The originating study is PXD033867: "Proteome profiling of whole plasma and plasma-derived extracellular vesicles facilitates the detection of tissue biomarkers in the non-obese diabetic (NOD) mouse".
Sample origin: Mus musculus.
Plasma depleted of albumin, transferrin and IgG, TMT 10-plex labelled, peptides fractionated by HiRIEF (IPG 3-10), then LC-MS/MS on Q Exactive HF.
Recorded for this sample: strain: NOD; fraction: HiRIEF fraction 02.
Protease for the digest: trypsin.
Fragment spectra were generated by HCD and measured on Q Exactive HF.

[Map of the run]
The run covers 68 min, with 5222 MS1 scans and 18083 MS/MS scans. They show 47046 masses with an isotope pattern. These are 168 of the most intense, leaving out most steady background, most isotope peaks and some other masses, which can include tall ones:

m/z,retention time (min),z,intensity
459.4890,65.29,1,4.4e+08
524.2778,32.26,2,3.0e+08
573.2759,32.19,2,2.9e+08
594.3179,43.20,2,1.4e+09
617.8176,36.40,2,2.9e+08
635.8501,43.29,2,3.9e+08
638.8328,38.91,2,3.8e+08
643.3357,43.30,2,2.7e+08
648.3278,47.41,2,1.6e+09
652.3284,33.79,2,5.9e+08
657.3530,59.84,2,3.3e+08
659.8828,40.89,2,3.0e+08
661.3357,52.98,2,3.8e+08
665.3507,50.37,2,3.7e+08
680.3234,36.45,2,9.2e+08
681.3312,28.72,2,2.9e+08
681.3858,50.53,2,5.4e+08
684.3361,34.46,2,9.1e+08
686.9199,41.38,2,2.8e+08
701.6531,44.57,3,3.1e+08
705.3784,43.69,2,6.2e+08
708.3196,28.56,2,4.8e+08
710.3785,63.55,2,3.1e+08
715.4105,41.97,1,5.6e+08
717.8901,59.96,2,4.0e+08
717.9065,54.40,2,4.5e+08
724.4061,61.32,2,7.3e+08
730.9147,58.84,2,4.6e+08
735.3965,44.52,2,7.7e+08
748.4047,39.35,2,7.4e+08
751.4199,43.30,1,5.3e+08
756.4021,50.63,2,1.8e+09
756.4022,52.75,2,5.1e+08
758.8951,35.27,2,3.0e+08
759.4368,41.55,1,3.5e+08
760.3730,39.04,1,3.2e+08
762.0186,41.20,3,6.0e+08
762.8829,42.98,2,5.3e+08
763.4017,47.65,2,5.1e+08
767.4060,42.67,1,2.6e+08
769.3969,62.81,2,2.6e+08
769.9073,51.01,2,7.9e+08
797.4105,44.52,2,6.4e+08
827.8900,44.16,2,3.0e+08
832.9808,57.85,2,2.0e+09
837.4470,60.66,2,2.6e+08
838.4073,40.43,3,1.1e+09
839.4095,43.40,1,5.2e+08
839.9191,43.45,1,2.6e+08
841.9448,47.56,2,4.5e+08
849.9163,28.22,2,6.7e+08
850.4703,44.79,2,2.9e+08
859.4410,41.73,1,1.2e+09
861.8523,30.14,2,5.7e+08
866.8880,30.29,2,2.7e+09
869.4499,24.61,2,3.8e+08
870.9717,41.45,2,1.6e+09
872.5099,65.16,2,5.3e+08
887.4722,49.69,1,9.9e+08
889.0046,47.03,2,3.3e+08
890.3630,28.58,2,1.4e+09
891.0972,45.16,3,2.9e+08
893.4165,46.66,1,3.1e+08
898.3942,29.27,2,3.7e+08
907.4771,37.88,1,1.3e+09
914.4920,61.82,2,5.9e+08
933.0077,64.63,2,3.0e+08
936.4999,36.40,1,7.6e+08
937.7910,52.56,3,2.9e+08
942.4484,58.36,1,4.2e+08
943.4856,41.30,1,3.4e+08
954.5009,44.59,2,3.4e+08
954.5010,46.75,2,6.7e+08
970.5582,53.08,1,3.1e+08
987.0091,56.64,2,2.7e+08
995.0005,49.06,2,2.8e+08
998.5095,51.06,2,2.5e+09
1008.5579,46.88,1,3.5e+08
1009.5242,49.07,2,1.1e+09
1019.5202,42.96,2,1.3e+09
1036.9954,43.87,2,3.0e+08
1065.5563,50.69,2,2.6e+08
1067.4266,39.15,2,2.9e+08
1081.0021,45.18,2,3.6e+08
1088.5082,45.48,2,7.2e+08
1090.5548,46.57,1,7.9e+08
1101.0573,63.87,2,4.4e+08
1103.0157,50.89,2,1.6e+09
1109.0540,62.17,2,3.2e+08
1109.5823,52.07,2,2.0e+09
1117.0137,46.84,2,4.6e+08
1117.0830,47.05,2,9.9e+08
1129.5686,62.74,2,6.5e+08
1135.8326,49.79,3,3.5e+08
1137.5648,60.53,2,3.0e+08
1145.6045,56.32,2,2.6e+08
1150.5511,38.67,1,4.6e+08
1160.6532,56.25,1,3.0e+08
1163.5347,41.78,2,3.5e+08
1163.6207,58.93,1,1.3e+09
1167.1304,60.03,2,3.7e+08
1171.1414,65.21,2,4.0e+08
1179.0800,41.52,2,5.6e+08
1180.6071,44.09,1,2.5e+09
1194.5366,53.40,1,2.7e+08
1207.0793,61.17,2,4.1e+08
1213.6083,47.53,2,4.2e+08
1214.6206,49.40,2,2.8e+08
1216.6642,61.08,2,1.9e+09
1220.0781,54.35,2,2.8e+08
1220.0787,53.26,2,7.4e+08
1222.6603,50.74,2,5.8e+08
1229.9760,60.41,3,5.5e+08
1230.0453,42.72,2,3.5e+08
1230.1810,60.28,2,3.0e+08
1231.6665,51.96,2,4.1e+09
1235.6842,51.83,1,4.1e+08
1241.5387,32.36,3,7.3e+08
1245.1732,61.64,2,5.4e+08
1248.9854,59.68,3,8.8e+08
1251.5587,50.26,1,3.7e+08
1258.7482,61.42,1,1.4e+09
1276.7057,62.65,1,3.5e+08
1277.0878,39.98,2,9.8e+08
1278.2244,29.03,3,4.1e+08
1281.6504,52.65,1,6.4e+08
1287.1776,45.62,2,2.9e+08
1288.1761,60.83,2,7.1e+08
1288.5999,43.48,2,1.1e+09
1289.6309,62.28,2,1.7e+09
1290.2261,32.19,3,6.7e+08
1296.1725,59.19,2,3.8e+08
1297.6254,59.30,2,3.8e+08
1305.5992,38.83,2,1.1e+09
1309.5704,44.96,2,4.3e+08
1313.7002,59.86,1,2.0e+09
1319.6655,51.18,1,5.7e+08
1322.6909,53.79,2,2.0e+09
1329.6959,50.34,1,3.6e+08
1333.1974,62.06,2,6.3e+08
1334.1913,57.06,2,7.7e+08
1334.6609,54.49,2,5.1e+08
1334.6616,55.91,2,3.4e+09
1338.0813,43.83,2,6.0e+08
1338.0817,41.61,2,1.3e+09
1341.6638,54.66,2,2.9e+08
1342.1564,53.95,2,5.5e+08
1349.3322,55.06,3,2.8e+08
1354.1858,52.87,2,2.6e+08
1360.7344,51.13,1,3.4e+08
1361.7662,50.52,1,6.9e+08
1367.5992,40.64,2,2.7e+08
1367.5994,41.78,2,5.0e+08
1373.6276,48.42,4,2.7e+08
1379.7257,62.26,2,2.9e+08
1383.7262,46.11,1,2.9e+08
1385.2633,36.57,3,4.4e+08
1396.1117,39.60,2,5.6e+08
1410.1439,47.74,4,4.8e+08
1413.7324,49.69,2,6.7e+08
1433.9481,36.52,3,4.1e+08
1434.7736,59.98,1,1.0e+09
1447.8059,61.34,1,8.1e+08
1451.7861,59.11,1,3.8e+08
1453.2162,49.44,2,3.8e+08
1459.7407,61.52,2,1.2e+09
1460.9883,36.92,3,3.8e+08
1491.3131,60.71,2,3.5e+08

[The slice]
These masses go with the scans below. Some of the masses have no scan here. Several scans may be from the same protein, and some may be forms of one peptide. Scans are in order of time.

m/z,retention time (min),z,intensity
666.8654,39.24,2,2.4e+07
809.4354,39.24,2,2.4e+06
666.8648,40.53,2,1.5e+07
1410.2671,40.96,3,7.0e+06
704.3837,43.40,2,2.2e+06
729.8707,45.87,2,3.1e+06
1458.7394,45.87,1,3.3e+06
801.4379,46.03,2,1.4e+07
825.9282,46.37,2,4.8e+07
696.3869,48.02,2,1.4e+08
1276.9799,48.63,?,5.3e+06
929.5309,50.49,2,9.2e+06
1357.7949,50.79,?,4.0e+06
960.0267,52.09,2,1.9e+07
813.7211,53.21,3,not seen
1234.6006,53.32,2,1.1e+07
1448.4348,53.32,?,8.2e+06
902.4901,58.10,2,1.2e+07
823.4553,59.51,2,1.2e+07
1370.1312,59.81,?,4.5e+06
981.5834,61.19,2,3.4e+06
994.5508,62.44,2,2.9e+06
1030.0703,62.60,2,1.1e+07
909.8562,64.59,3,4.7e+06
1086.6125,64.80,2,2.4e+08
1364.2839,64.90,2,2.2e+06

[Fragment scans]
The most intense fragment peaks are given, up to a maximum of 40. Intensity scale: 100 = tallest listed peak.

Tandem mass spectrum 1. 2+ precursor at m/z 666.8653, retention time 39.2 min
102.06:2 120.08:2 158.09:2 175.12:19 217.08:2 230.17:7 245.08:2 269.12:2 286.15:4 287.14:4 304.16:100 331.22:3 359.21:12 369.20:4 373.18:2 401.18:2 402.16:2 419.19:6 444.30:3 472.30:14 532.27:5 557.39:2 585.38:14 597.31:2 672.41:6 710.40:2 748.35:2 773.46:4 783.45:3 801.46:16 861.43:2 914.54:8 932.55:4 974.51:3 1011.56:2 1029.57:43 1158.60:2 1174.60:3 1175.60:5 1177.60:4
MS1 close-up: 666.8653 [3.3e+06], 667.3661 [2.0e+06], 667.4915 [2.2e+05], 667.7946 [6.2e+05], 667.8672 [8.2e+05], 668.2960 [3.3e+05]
Peak annotations: 175.12: y1 +R; 304.16: y2 +E; 419.19: y3 +D; 532.27: y4 +L; 748.35: y6 +SE; 861.43: y7 +I; 974.51: y8 +L; 359.21: b1 +[+229.1629]-E; 472.30: b2 +L; 585.38: b3 +I; 672.41: b4 +S; 801.46: b5 +E; 914.54: b6 +L; 1029.57: b7 +D; 1158.60: b8 +E; 158.09: y1-NH3; 286.15: y2-H2O; 287.14: y2-NH3; 401.18: y3-H2O; 402.16: y3-NH3; 783.45: b5-H2O; 1011.56: b7-H2O; 331.22: a1; 444.30: a2; 557.39: a3; 773.46: a5; 217.08: int. SE; 245.08: int. DE; 102.06: E immonium; 230.17: cleaved tag
Putative peptide: [+229.1629]-ELISELDER
Estimated probability: 99%
Not ruled out: n/a
Source protein: Serine protease inhibitor A3K (Serpina3k, P07759)

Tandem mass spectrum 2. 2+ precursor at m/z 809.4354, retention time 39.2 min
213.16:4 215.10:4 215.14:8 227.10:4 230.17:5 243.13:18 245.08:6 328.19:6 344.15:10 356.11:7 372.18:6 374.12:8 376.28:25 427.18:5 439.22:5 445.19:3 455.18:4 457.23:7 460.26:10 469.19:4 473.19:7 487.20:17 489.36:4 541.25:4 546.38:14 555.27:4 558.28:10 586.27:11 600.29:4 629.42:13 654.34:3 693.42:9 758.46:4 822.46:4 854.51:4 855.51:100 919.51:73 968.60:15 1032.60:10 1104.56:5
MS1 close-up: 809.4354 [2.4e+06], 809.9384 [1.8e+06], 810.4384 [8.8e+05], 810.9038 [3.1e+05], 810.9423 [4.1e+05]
Peak annotations: 376.28: y1 +K[+229.1629]; 489.36: y2 +I; 546.38: y3 +G; 693.42: y4 +M[+15.9949]; 822.46: y5 +E; 919.51: y6 +P; 460.26: y6^2; 1032.60: y7 +L; 243.13: b2 +LE; 372.18: b3 +E; 487.20: b4 +D; 586.27: b5 +V; 629.42: y4-CH4SO; 758.46: y5-CH4SO; 855.51: y6-CH4SO; 968.60: y7-CH4SO; 469.19: b4-H2O; 215.14: a2; 558.28: a5; 213.16: int. VL; 215.10: int. DV; 227.10: int. PE; 245.08: int. ED; 328.19: int. DVL; 344.15: int. EDV; 356.11: int. EED-H2O; 374.12: int. EED; 457.23: int. EDVL; 473.19: int. EEDV; 230.17: cleaved tag
Putative peptide: LEEDVLPEM[+15.9949]GIK[+229.1629]
Estimated probability: 99%
Not ruled out: n/a
Source protein: Serine protease inhibitor A3K (Serpina3k, P07759)

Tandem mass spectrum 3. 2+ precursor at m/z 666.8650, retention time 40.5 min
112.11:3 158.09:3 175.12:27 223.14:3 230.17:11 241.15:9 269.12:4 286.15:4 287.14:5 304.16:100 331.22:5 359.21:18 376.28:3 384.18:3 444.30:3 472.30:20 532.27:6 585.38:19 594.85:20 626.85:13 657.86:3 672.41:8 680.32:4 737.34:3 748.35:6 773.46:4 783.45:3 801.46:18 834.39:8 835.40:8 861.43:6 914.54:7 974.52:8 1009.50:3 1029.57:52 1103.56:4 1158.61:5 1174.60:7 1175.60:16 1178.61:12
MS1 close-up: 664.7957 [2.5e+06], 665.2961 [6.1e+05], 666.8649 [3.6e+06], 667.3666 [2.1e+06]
The same precursor as scan 1. Shared peaks include that scan's b7, b8, y1, y2, y4, y6, y7 and y8.
Peak annotations: 175.12: y1 +R; 304.16: y2 +E; 532.27: y4 +LD; 748.35: y6 +SE; 861.43: y7 +I; 974.52: y8 +L; 359.21: b1 +[+229.1629]-E; 472.30: b2 +L; 585.38: b3 +I; 672.41: b4 +S; 801.46: b5 +E; 914.54: b6 +L; 1029.57: b7 +D; 1158.61: b8 +E; 158.09: y1-NH3; 286.15: y2-H2O; 287.14: y2-NH3; 783.45: b5-H2O; 331.22: a1; 444.30: a2; 773.46: a5; 657.86: prec-H2O^2; 230.17: cleaved tag
Putative peptide: [+229.1629]-ELISELDER
Estimated probability: 99%
Not ruled out: n/a
Source protein: Serine protease inhibitor A3K (Serpina3k, P07759)

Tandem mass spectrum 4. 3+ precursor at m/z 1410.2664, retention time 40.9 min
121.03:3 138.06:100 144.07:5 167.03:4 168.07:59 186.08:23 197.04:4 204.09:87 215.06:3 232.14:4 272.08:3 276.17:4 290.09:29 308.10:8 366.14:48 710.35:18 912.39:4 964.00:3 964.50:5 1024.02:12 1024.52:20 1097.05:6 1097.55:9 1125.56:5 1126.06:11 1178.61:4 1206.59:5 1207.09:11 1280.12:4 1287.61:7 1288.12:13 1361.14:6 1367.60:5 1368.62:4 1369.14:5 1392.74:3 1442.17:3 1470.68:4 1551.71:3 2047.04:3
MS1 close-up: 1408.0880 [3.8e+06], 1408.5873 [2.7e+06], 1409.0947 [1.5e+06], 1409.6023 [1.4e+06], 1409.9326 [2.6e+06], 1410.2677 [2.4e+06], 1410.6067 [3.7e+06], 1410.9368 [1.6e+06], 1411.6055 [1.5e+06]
Peak annotations: nothing assigned
Putative peptide: no reliable match

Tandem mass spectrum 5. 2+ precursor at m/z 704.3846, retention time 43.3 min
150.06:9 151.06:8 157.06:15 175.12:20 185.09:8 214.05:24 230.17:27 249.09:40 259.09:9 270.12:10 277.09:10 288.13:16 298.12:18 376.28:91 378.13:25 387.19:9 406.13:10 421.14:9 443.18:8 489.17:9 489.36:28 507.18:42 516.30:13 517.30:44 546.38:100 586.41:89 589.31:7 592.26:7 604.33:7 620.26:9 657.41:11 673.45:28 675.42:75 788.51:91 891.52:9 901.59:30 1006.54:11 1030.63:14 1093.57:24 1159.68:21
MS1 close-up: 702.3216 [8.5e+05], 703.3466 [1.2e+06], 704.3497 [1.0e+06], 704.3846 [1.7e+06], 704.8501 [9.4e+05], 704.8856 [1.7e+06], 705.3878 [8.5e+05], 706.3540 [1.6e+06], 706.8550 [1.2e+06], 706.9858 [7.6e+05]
Peak annotations: 376.28: y1 +K[+229.1629]; 489.36: y2 +L; 546.38: y3 +G; 675.42: y4 +E; 788.51: y5 +L; 901.59: y6 +I; 1030.63: y7 +E; 1159.68: y8 +E; 249.09: b2 +TM[+15.9949]; 378.13: b3 +E; 507.18: b4 +E; 620.26: b5 +I; 657.41: y4-H2O; 185.09: b2-CH4SO; 443.18: b4-CH4SO; 489.17: b4-H2O; 592.26: a5; 259.09: int. EE; 277.09: int. M[+15.9949]E; 406.13: int. M[+15.9949]EE; 230.17: cleaved tag
Putative peptide: TM[+15.9949]EEILEGLK[+229.1629]
Estimated probability: 99%
Not ruled out: n/a
Source protein: Serine protease inhibitor A3K (Serpina3k, P07759)

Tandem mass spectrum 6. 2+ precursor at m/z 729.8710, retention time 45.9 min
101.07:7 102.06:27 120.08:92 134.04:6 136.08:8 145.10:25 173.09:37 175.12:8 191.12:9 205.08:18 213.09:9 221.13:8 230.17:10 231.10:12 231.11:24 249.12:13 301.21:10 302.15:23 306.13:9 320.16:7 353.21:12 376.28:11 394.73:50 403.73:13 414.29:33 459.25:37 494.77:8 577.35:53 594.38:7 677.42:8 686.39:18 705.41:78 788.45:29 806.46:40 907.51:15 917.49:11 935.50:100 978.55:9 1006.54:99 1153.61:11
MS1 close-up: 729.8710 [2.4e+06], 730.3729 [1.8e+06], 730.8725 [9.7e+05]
Peak annotations: 134.04: y1 +D; 205.08: y2 +A; 306.13: y3 +T; 301.21: b1 +[+229.1629]-A; 414.29: b2 +L; 577.35: b3 +Y; 705.41: b4 +Q; 806.46: b5 +T; 935.50: b6 +E; 1006.54: b7 +A; 1153.61: b8 +F; 788.45: b5-H2O; 917.49: b6-H2O; 677.42: a4; 907.51: a6; 978.55: a7; 145.10: int. TA-CO; 173.09: int. TA; 213.09: int. TE-H2O; 221.13: int. FT-CO; 231.10: int. TE; 231.11: int. FT-H2O; 249.12: int. FT; 302.15: int. AFT-H2O; 320.16: int. AFT; 101.07: Q immonium; 102.06: E immonium; 120.08: F immonium; 136.08: Y immonium; 230.17: cleaved tag
Putative peptide: [+229.1629]-ALYQTEAFTAD
Estimated probability: 99%
Not ruled out: n/a
Source protein: Serine protease inhibitor A3K (Serpina3k, P07759) (or a close relative)

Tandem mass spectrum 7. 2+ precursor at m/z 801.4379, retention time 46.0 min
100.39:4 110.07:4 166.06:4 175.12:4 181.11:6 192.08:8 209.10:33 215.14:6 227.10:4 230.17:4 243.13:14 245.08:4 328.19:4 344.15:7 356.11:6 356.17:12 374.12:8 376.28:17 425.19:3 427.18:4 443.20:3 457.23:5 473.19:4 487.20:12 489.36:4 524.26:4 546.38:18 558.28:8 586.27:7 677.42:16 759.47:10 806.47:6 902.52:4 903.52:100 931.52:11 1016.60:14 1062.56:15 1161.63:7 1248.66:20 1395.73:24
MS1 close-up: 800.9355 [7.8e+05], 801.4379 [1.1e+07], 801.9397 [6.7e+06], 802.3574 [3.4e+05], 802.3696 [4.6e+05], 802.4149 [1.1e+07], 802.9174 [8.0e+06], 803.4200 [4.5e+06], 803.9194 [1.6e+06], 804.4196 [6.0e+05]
Compared with scan 2, this peptide measures about 15.99 Da lighter. The peaks in common include scan 2's b2, b4, b5, y1, y2 and y3. Moved by the same mass: scan 2's y4 to 677.42, y5 to 806.47, y6 to 903.52, y7 to 1016.60.
Peak annotations: 376.28: y1 +K[+229.1629]; 489.36: y2 +I; 546.38: y3 +G; 677.42: y4 +M; 806.47: y5 +E; 903.52: y6 +P; 1016.60: y7 +L; 243.13: b2 +LE; 487.20: b4 +ED; 586.27: b5 +V; 215.14: a2; 558.28: a5; 227.10: int. PE; 245.08: int. ED; 328.19: int. DVL; 344.15: int. EDV; 356.11: int. EED-H2O; 374.12: int. EED; 457.23: int. EDVL; 473.19: int. EEDV; 230.17: cleaved tag
Putative peptide: LEEDVLPEMGIK[+229.1629]
Estimated probability: 99%
Not ruled out: n/a
Source protein: Serine protease inhibitor A3K (Serpina3k, P07759)

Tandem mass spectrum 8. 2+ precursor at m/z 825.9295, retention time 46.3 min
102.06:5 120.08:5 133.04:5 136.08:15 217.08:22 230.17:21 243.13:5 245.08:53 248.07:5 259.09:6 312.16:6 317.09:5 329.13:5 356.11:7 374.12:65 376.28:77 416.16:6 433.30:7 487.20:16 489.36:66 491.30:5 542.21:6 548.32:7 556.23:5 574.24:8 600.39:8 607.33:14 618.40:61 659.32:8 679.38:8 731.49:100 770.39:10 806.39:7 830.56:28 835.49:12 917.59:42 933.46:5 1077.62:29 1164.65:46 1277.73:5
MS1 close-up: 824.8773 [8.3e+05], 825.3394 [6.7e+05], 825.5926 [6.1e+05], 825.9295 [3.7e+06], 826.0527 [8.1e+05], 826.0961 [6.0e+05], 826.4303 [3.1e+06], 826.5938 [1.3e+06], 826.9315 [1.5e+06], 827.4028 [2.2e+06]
Peak annotations: 376.28: y1 +K[+229.1629]; 489.36: y2 +L; 618.40: y3 +E; 731.49: y4 +L; 830.56: y5 +V; 917.59: y6 +S; 1077.62: y7 +C[+57.0215]; 1164.65: y8 +S; 1277.73: y9 +L; 245.08: b2 +DE; 374.12: b3 +E; 487.20: b4 +L; 574.24: b5 +S; 600.39: y3-H2O; 356.11: b3-H2O; 556.23: b5-H2O; 217.08: a2; 243.13: int. EL; 248.07: int. SC[+57.0215]; 259.09: int. EE; 102.06: E immonium; 133.04: C(cam) immonium; 230.17: cleaved tag
Putative peptide: DEELSC[+57.0215]SVLELK[+229.1629]
Estimated probability: 99%
Not ruled out: n/a
Source protein: Serine protease inhibitor A3K (Serpina3k, P07759) (or a close relative)

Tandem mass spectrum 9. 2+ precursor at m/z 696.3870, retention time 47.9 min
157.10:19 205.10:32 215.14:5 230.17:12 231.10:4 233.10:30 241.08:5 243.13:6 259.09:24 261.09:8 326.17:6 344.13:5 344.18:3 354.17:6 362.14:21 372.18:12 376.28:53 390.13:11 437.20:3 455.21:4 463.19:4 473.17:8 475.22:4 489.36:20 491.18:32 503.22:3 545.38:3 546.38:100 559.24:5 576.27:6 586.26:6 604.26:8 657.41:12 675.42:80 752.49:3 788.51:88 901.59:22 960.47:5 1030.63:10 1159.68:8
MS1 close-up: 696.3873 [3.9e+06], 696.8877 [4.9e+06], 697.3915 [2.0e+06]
Compared with scan 5, this peptide measures about 16.00 Da lighter. Recurring here: that scan's y1, y2, y3, y4, y5, y6, y7 and y8. Moved by the same mass: scan 5's b2 to 233.10, b3 to 362.14, b4 to 491.18, b5 to 604.26.
Peak annotations: 376.28: y1 +K[+229.1629]; 489.36: y2 +L; 546.38: y3 +G; 675.42: y4 +E; 788.51: y5 +L; 901.59: y6 +I; 1030.63: y7 +E; 1159.68: y8 +E; 233.10: b2 +TM; 362.14: b3 +E; 491.18: b4 +E; 604.26: b5 +I; 657.41: y4-H2O; 344.13: b3-H2O; 473.17: b4-H2O; 586.26: b5-H2O; 205.10: a2; 463.19: a4; 576.27: a5; 215.14: int. EI-CO; 231.10: int. EE-CO; 241.08: int. EE-H2O; 243.13: int. EI; 259.09: int. EE; 261.09: int. ME; 354.17: int. EEI-H2O; 372.18: int. EEI; 390.13: int. MEE; 503.22: int. MEEI; 230.17: cleaved tag
Putative peptide: TMEEILEGLK[+229.1629]
Estimated probability: 99%
Not ruled out: n/a
Source protein: Serine protease inhibitor A3K (Serpina3k, P07759)

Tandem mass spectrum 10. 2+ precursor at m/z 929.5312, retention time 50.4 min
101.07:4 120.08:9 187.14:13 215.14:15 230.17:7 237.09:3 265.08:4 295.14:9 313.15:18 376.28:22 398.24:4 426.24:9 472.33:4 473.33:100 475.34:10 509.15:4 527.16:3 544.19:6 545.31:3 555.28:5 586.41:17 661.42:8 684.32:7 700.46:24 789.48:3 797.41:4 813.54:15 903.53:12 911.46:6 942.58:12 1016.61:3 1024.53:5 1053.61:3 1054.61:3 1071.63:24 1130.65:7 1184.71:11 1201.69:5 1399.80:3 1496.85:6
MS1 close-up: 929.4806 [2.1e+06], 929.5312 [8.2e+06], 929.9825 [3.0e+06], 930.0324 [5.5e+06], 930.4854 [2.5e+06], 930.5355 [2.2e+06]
Peak annotations: 376.28: y1 +K[+229.1629]; 473.33: y2 +P; 586.41: y3 +L; 700.46: y4 +N; 813.54: y5 +L; 942.58: y6 +E; 1071.63: y7 +E; 1184.71: y8 +I; 1399.80: y10 +SQ; 1496.85: y11 +P; 215.14: b2 +TL; 1053.61: y7-H2O; 1054.61: y7-NH3; 187.14: a2; 295.14: int. PSQ-H2O; 313.15: int. PSQ; 426.24: int. PSQI; 555.28: int. PSQIE; 684.32: int. PSQIEE; 101.07: Q immonium; 120.08: F immonium; 230.17: cleaved tag
Putative peptide: TLFPSQIEELNLPK[+229.1629]
Estimated probability: 99%
Not ruled out: n/a
Source protein: Serine protease inhibitor A3K (Serpina3k, P07759)

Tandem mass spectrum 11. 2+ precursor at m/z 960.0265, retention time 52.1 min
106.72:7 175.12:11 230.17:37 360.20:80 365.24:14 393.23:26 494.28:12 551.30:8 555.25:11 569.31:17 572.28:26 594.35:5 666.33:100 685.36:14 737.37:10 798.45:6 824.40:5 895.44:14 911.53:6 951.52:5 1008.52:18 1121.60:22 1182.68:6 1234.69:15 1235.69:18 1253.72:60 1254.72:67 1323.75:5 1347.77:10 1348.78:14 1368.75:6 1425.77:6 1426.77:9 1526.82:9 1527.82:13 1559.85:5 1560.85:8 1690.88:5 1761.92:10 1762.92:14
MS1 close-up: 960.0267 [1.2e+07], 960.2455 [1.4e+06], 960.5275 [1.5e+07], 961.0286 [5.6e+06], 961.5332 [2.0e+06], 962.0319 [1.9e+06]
Peak annotations: 175.12: y1 +R; 360.20: y3 +QG; 572.28: y5 +PD; 685.36: y6 +L; 798.45: y7 +I; 911.53: y8 +L; 1182.68: y11 +SAL; 1253.72: y12 +A; 1368.75: y13 +N[+0.9840]; 1425.77: y14 +G; 1526.82: y15 +T; 393.23: b1 +[+229.1629]-Y; 494.28: b2 +T; 551.30: b3 +G; 666.33: b4 +N[+0.9840]; 737.37: b5 +A; 824.40: b6 +S; 895.44: b7 +A; 1008.52: b8 +L; 1121.60: b9 +L; 1234.69: b10 +I; 1347.77: b11 +L; 1559.85: b13 +PD; 555.25: y5-NH3; 365.24: a1; 230.17: cleaved tag; 1235.69: b10+i; 1254.72: y12+i; 1348.78: b11+i; 1426.77: y14+i; 1527.82: y15+i; 1560.85: b13+i
Putative peptide: [+229.1629]-YTGN[+0.9840]ASALLILPDQGR
Estimated probability: 99%
Not ruled out: n/a
Source protein: Serine protease inhibitor A3K (Serpina3k, P07759)

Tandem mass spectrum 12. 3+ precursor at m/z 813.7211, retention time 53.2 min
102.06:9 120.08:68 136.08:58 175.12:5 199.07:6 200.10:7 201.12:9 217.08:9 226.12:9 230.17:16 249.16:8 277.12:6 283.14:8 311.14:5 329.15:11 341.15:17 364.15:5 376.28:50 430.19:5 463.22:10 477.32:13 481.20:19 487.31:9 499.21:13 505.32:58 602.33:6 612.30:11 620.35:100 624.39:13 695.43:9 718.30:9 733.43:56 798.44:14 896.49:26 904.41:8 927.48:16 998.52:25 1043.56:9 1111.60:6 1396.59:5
Peak annotations: 376.28: y1 +K[+229.1629]; 505.32: y2 +E; 620.35: y3 +D; 733.43: y4 +L; 896.49: y5 +Y; 1043.56: y6 +F; 201.12: b2 +IS; 463.22: b4 +FD; 904.41: b8; 1396.59: b12; 487.31: y2-H2O; 602.33: y3-H2O; 199.07: int. DT-H2O; 217.08: int. DT; 226.12: int. PQ; 277.12: int. FE; 283.14: int. FY-CO; 311.14: int. FY; 341.15: int. DPQ; 364.15: int. DTF; 718.30: int. PQDTFE; 102.06: E immonium; 120.08: F immonium; 136.08: Y immonium; 230.17: cleaved tag
Putative peptide: ISFDPQDTFESEFYLDEK[+229.1629]
Estimated probability: 99%
Not ruled out: n/a
Source protein: Serine protease inhibitor A3K (Serpina3k, P07759) (or a close relative)

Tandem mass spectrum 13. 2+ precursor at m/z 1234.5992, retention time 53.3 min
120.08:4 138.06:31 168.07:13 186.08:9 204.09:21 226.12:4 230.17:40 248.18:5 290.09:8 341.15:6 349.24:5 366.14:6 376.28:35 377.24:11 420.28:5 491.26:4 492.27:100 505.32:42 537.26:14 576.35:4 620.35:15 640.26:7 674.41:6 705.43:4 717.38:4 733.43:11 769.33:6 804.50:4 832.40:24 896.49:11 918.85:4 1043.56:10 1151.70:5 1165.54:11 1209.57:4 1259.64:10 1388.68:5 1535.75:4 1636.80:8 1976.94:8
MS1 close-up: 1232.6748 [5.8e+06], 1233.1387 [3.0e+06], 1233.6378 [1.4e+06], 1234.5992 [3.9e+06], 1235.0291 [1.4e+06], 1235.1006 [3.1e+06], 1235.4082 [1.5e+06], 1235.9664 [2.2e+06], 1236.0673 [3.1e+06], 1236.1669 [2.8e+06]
Against scan 12, the neutral mass is about 29.04 Da heavier. The peaks in common include scan 12's y1, y2, y3, y4, y5 and y6. Moved by the same mass: that scan's b4 to 492.27 (b2 here).
Peak annotations: 376.28: y1 +K[+229.1629]; 505.32: y2 +E; 620.35: y3 +D; 733.43: y4 +L; 896.49: y5 +Y; 1043.56: y6 +F; 1259.64: y8 +SE; 1388.68: y9 +E; 1535.75: y10 +F; 1636.80: y11 +T; 1976.94: y14 +PQD; 377.24: b1 +[+229.1629]-F; 492.27: b2 +D; 717.38: b4 +PQ; 832.40: b5 +D; 1209.57: b8 +TFE; 349.24: a1; 226.12: int. PQ; 341.15: int. DPQ; 120.08: F immonium; 230.17: cleaved tag
Putative peptide: [+229.1629]-FDPQDTFESEFYLDEK[+229.1629]
Estimated probability: 99%
Not ruled out: n/a
Source protein: Serine protease inhibitor A3K (Serpina3k, P07759) (or a close relative)

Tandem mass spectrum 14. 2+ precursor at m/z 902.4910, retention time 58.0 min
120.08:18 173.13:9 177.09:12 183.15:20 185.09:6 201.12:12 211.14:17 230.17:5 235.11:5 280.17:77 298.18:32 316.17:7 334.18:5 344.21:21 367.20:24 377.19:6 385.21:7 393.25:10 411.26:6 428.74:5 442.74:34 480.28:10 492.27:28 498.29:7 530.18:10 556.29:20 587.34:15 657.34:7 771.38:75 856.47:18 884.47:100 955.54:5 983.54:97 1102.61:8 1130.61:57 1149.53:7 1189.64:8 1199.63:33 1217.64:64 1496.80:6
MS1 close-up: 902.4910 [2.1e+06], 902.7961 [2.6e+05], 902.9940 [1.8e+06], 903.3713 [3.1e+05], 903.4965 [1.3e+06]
Peak annotations: 177.09: y2 +SA; 587.34: y6; 344.21: b1 +[+229.1629]-N; 556.29: b3 +PD; 657.34: b4 +T; 771.38: b5 +N; 884.47: b6 +I; 983.54: b7 +V; 1130.61: b8 +F; 1217.64: b9 +S; 1199.63: b9-H2O; 1496.80: b12-H2O; 856.47: a6; 955.54: a7; 1102.61: a8; 1189.64: a9; 173.13: int. LS-CO; 183.15: int. PL-CO; 185.09: int. SP; 201.12: int. LS; 211.14: int. PL; 235.11: int. FS; 280.17: int. SPL-H2O; 298.18: int. SPL; 316.17: int. VFS-H2O; 334.18: int. VFS; 385.21: int. SPLS; 411.26: int. PLSI; 498.29: int. PLSIS; 120.08: F immonium; 230.17: cleaved tag
Putative peptide: [+229.1629]-NPDTNIVFSPLSISA
Estimated probability: 99%
Not ruled out: n/a
Source protein: Serine protease inhibitor A3K (Serpina3k, P07759) (or a close relative)

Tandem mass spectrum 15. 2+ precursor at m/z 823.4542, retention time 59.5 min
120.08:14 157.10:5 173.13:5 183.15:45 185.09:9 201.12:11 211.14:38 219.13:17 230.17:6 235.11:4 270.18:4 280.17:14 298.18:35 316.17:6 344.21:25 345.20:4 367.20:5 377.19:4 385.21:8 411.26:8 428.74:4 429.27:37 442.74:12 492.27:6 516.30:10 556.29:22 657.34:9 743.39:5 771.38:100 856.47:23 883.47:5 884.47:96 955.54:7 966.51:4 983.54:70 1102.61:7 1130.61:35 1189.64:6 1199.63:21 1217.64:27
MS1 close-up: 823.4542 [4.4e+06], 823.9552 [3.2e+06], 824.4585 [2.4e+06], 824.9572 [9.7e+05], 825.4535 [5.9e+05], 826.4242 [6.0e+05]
Relative to scan 14, this peptide measures about 158.07 Da lighter. Recurring here: that scan's b1, b3, b4, b5, b6, b7, b8 and b9. Moved by the same mass: scan 14's y6 to 429.27 (y4 here).
Peak annotations: 219.13: y2 +SI; 429.27: y4 +PL; 516.30: y5 +S; 344.21: b1 +[+229.1629]-N; 556.29: b3 +PD; 657.34: b4 +T; 771.38: b5 +N; 884.47: b6 +I; 983.54: b7 +V; 1130.61: b8 +F; 1217.64: b9 +S; 201.12: y2-H2O; 411.26: y4-H2O; 966.51: b7-NH3; 1199.63: b9-H2O; 743.39: a5; 856.47: a6; 955.54: a7; 1102.61: a8; 1189.64: a9; 157.10: int. SP-CO; 183.15: int. PL-CO; 185.09: int. SP; 211.14: int. PL; 235.11: int. FS; 280.17: int. SPL-H2O; 298.18: int. SPL; 385.21: int. SPLS; 120.08: F immonium; 230.17: cleaved tag
Putative peptide: [+229.1629]-NPDTNIVFSPLSI
Estimated probability: 99%
Not ruled out: n/a
Source protein: Serine protease inhibitor A3K (Serpina3k, P07759) (or a close relative)

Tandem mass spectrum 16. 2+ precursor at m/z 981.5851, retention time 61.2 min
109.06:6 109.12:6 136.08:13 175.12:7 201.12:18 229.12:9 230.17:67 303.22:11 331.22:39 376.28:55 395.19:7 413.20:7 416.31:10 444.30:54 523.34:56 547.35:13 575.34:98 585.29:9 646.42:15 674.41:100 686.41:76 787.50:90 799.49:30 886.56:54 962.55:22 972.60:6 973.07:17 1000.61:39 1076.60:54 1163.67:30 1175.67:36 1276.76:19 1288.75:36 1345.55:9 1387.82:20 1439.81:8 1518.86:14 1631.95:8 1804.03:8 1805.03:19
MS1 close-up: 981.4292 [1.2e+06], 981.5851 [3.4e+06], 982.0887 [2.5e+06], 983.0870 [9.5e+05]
Peak annotations: 376.28: y1 +K[+229.1629]; 523.34: y2 +F; 686.41: y3 +Y; 799.49: y4 +I; 962.55: y5 +Y; 1076.60: y6 +N; 1175.67: y7 +V; 1288.75: y8 +L; 1387.82: y9 +V; 1518.86: y10 +M; 1631.95: y11 +L; 331.22: b1 +[+229.1629]-T; 444.30: b2 +L; 575.34: b3 +M; 674.41: b4 +V; 787.50: b5 +L; 886.56: b6 +V; 1000.61: b7 +N; 1163.67: b8 +Y; 1276.76: b9 +I; 1439.81: b10 +Y; 303.22: a1; 416.31: a2; 547.35: a3; 646.42: a4; 973.07: prec-NH3^2; 136.08: Y immonium; 230.17: cleaved tag
Putative peptide: [+229.1629]-TLMVLVNYIYFK[+229.1629]
Estimated probability: 99%
Not ruled out: n/a
Source protein: Serine protease inhibitor A3K (Serpina3k, P07759) (or a close relative)

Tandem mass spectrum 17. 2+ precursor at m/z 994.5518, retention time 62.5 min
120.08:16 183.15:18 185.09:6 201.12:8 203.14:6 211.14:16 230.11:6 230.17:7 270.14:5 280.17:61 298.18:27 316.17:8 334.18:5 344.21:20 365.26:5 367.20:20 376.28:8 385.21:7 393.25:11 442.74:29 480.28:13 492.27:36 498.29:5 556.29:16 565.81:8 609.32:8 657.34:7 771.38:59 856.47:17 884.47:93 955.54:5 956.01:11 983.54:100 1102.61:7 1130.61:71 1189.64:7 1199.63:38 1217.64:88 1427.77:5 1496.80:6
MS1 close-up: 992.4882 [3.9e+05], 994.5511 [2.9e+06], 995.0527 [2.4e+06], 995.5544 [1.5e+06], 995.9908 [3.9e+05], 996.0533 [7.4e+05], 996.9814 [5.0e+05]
Relative to scan 14, the neutral mass is about 184.12 Da heavier. The peaks in common include that scan's b1, b3, b4, b5, b6, b7, b8 and b9.
Peak annotations: 203.14: y2 +AL; 344.21: b1 +[+229.1629]-N; 556.29: b3 +PD; 657.34: b4 +T; 771.38: b5 +N; 884.47: b6 +I; 983.54: b7 +V; 1130.61: b8 +F; 1217.64: b9 +S; 1427.77: b11 +PL; 1199.63: b9-H2O; 1496.80: b12-H2O; 856.47: a6; 955.54: a7; 1102.61: a8; 1189.64: a9; 183.15: int. PL-CO; 185.09: int. SP; 201.12: int. LS; 211.14: int. PL; 230.11: int. SAA; 280.17: int. SPL-H2O; 298.18: int. SPL; 316.17: int. VFS-H2O; 334.18: int. VFS; 385.21: int. SPLS; 498.29: int. PLSIS; 120.08: F immonium; 230.17: cleaved tag
Putative peptide: [+229.1629]-NPDTNIVFSPLSISAAL
Estimated probability: 99%
Not ruled out: n/a
Source protein: Serine protease inhibitor A3K (Serpina3k, P07759) (or a close relative)

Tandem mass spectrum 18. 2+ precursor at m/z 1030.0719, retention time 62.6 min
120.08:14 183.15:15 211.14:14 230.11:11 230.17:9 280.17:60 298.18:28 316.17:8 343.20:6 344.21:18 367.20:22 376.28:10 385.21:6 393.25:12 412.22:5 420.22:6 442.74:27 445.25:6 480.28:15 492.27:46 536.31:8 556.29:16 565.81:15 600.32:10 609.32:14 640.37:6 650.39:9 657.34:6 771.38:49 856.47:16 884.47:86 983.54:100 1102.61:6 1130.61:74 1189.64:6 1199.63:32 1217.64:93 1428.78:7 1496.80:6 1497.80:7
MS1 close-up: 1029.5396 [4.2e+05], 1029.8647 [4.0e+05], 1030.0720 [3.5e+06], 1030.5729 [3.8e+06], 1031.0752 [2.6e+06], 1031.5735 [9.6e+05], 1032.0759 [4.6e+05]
Compared with scan 17, the neutral mass is about 71.04 Da heavier. The peaks in common include that scan's b1, b3, b4, b5, b6, b7, b8 and b9.
Peak annotations: 344.21: b1 +[+229.1629]-N; 556.29: b3 +PD; 657.34: b4 +T; 771.38: b5 +N; 884.47: b6 +I; 983.54: b7 +V; 1130.61: b8 +F; 1217.64: b9 +S; 1199.63: b9-H2O; 1496.80: b12-H2O; 856.47: a6; 1102.61: a8; 1189.64: a9; 183.15: int. PL-CO; 211.14: int. PL; 230.11: int. SAA; 280.17: int. SPL-H2O; 298.18: int. SPL; 343.20: int. ISAA; 385.21: int. SPLS; 445.25: int. FSPL; 120.08: F immonium; 230.17: cleaved tag; 1497.80: b12-H2O+i
Putative peptide: [+229.1629]-NPDTNIVFSPLSISAALA
Estimated probability: 90%
Not ruled out: n/a
Source protein: Serine protease inhibitor A3K (Serpina3k, P07759) (or a close relative)

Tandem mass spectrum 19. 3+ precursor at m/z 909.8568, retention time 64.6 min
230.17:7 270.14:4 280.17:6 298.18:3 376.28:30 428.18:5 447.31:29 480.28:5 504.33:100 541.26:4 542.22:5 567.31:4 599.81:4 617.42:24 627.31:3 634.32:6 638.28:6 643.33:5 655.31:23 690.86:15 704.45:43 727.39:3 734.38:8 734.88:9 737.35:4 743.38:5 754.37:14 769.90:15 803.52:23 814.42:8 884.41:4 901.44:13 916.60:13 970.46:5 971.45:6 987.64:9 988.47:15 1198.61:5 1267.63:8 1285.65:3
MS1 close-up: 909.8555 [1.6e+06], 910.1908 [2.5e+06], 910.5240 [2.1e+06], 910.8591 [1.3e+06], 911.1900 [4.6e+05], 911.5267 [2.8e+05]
Peak annotations: 376.28: y1 +K[+229.1629]; 447.31: y2 +A; 504.33: y3 +G; 617.42: y4 +L; 704.45: y5 +S; 803.52: y6 +V; 916.60: y7 +L; 987.64: y8 +A; 428.18: b4; 542.22: b5 +N; 655.31: b6 +I; 754.37: b7 +V; 901.44: b8 +F; 988.47: b9 +S; 1198.61: b11 +PL; 1285.65: b12 +S; 638.28: b6-NH3; 737.35: b7-NH3; 884.41: b8-NH3; 970.46: b9-H2O; 971.45: b9-NH3; 1267.63: b12-H2O; 280.17: int. SPL-H2O; 298.18: int. SPL; 541.26: int. PDTNI; 230.17: cleaved tag
Putative peptide: NPDTNIVFSPLSISAALALVSLGAK[+229.1629]
Estimated probability: 50%
Not ruled out: NPDTNIVFSPLSISAALAIVSLGAK[+229.1629] (50%)
The sequence fits with Ile and with Leu.
Source protein: Serine protease inhibitor A3K (Serpina3k, P07759) (or a close relative)

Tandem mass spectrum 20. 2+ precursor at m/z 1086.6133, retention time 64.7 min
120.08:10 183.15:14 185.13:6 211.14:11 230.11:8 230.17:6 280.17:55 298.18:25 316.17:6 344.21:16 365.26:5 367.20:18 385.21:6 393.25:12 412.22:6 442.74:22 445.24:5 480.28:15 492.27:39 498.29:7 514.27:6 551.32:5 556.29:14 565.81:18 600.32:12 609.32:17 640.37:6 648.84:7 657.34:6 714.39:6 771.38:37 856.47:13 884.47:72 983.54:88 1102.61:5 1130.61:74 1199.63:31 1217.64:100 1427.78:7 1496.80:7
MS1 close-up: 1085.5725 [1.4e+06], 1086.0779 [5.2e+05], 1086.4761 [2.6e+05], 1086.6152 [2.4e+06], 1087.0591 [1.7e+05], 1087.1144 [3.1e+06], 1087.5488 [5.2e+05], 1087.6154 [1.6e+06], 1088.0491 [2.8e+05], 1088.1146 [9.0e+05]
Peak annotations: 344.21: b1 +[+229.1629]-N; 556.29: b3 +PD; 657.34: b4 +T; 771.38: b5 +N; 884.47: b6 +I; 983.54: b7 +V; 1130.61: b8 +F; 1217.64: b9 +S; 1427.78: b11 +PL; 185.13: y2-H2O; 1199.63: b9-H2O; 1496.80: b12-H2O; 856.47: a6; 1102.61: a8; 183.15: int. PL-CO; 211.14: int. PL; 230.11: int. SAA; 280.17: int. SPL-H2O; 298.18: int. SPL; 385.21: int. SPLS; 445.24: int. FSPL; 498.29: int. PLSIS; 120.08: F immonium; 230.17: cleaved tag
Putative peptide: [+229.1629]-NPDTNIVFSPLSISAALAL
Estimated probability: 50%
Not ruled out: [+229.1629]-NPDTNIVFSPLSISAALAI (50%)
The sequence fits with Ile and with Leu.
Source protein: Serine protease inhibitor A3K (Serpina3k, P07759) (or a close relative)

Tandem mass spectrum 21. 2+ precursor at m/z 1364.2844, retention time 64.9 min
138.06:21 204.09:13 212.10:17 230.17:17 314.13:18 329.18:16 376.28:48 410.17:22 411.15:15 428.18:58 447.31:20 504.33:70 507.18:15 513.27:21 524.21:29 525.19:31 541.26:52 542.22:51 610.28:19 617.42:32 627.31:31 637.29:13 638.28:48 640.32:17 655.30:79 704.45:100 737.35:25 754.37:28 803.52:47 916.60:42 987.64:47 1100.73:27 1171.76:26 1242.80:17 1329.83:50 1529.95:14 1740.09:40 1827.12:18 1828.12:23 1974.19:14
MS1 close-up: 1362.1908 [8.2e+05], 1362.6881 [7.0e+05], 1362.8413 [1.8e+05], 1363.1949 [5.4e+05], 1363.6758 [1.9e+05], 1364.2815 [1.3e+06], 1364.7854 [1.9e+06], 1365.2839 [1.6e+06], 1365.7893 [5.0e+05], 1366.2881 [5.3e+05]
Peak annotations: 376.28: y1 +K[+229.1629]; 447.31: y2 +A; 504.33: y3 +G; 617.42: y4 +L; 704.45: y5 +S; 803.52: y6 +V; 916.60: y7 +L; 987.64: y8 +A; 1100.73: y9 +L; 1171.76: y10 +A; 1242.80: y11 +A; 1329.83: y12 +S; 1529.95: y14 +SI; 1740.09: y16 +PL; 1827.12: y17 +S; 1974.19: y18 +F; 212.10: b2 +NP; 428.18: b4 +DT; 542.22: b5 +N; 655.30: b6 +I; 754.37: b7 +V; 410.17: b4-H2O; 411.15: b4-NH3; 524.21: b5-H2O; 525.19: b5-NH3; 637.29: b6-H2O; 638.28: b6-NH3; 737.35: b7-NH3; 627.31: a6; 314.13: int. PDT; 329.18: int. TNI; 541.26: int. PDTNI; 230.17: cleaved tag; 1828.12: y17+i
Putative peptide: NPDTNIVFSPLSISAALALVSLGAK[+229.1629]
Estimated probability: 50%
Not ruled out: NPDTNIVFSPLSISAALAIVSLGAK[+229.1629] (50%)
The sequence fits with Ile and with Leu.
Source protein: Serine protease inhibitor A3K (Serpina3k, P07759) (or a close relative)

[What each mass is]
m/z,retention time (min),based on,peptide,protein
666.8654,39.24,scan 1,[+229.1629]-ELISELDER,Serpina3k
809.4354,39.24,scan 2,LEEDVLPEM[+15.9949]GIK[+229.1629],Serpina3k
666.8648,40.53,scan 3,[+229.1629]-ELISELDER,Serpina3k
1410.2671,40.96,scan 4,unlabelled,-
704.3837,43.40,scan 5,TM[+15.9949]EEILEGLK[+229.1629],Serpina3k
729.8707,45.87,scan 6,[+229.1629]-ALYQTEAFTAD,Serpina3k (or a close relative)
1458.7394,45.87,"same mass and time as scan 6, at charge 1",[+229.1629]-ALYQTEAFTAD,Serpina3k (or a close relative)
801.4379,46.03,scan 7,LEEDVLPEMGIK[+229.1629],Serpina3k
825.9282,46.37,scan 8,DEELSC[+57.0215]SVLELK[+229.1629],Serpina3k (or a close relative)
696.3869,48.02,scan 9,TMEEILEGLK[+229.1629],Serpina3k
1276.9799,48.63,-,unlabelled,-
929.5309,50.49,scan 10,TLFPSQIEELNLPK[+229.1629],Serpina3k
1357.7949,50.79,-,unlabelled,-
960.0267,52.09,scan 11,[+229.1629]-YTGN[+0.9840]ASALLILPDQGR,Serpina3k
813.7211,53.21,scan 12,ISFDPQDTFESEFYLDEK[+229.1629],Serpina3k (or a close relative)
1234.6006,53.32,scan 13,[+229.1629]-FDPQDTFESEFYLDEK[+229.1629],Serpina3k (or a close relative)
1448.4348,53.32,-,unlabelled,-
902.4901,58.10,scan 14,[+229.1629]-NPDTNIVFSPLSISA,Serpina3k (or a close relative)
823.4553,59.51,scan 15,[+229.1629]-NPDTNIVFSPLSI,Serpina3k (or a close relative)
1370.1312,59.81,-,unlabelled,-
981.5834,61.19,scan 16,[+229.1629]-TLMVLVNYIYFK[+229.1629],Serpina3k (or a close relative)
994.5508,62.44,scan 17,[+229.1629]-NPDTNIVFSPLSISAAL,Serpina3k (or a close relative)
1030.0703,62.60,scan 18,[+229.1629]-NPDTNIVFSPLSISAALA,Serpina3k (or a close relative)
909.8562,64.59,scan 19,NPDTNIVFSPLSISAALALVSLGAK[+229.1629] (I or L uncertain),Serpina3k (or a close relative)
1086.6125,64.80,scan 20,[+229.1629]-NPDTNIVFSPLSISAALAL (I or L uncertain),Serpina3k (or a close relative)
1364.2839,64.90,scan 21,NPDTNIVFSPLSISAALALVSLGAK[+229.1629] (I or L uncertain),Serpina3k (or a close relative)

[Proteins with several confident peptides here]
- Scans 1, 2, 3, 5, 6, 7, 8, 9, 10, 11, 12, 13, 14, 15, 16, 17, 18, 19, 20 and 21: 16 peptides of Serine protease inhibitor A3K (Serpina3k, P07759). These scans cover residues 67-91, 94-103, 158-168, 193-213, 218-235, 255-282, 301-314 and 323-334 of its 418 residues. 11 of the peptides could also come from a close relative.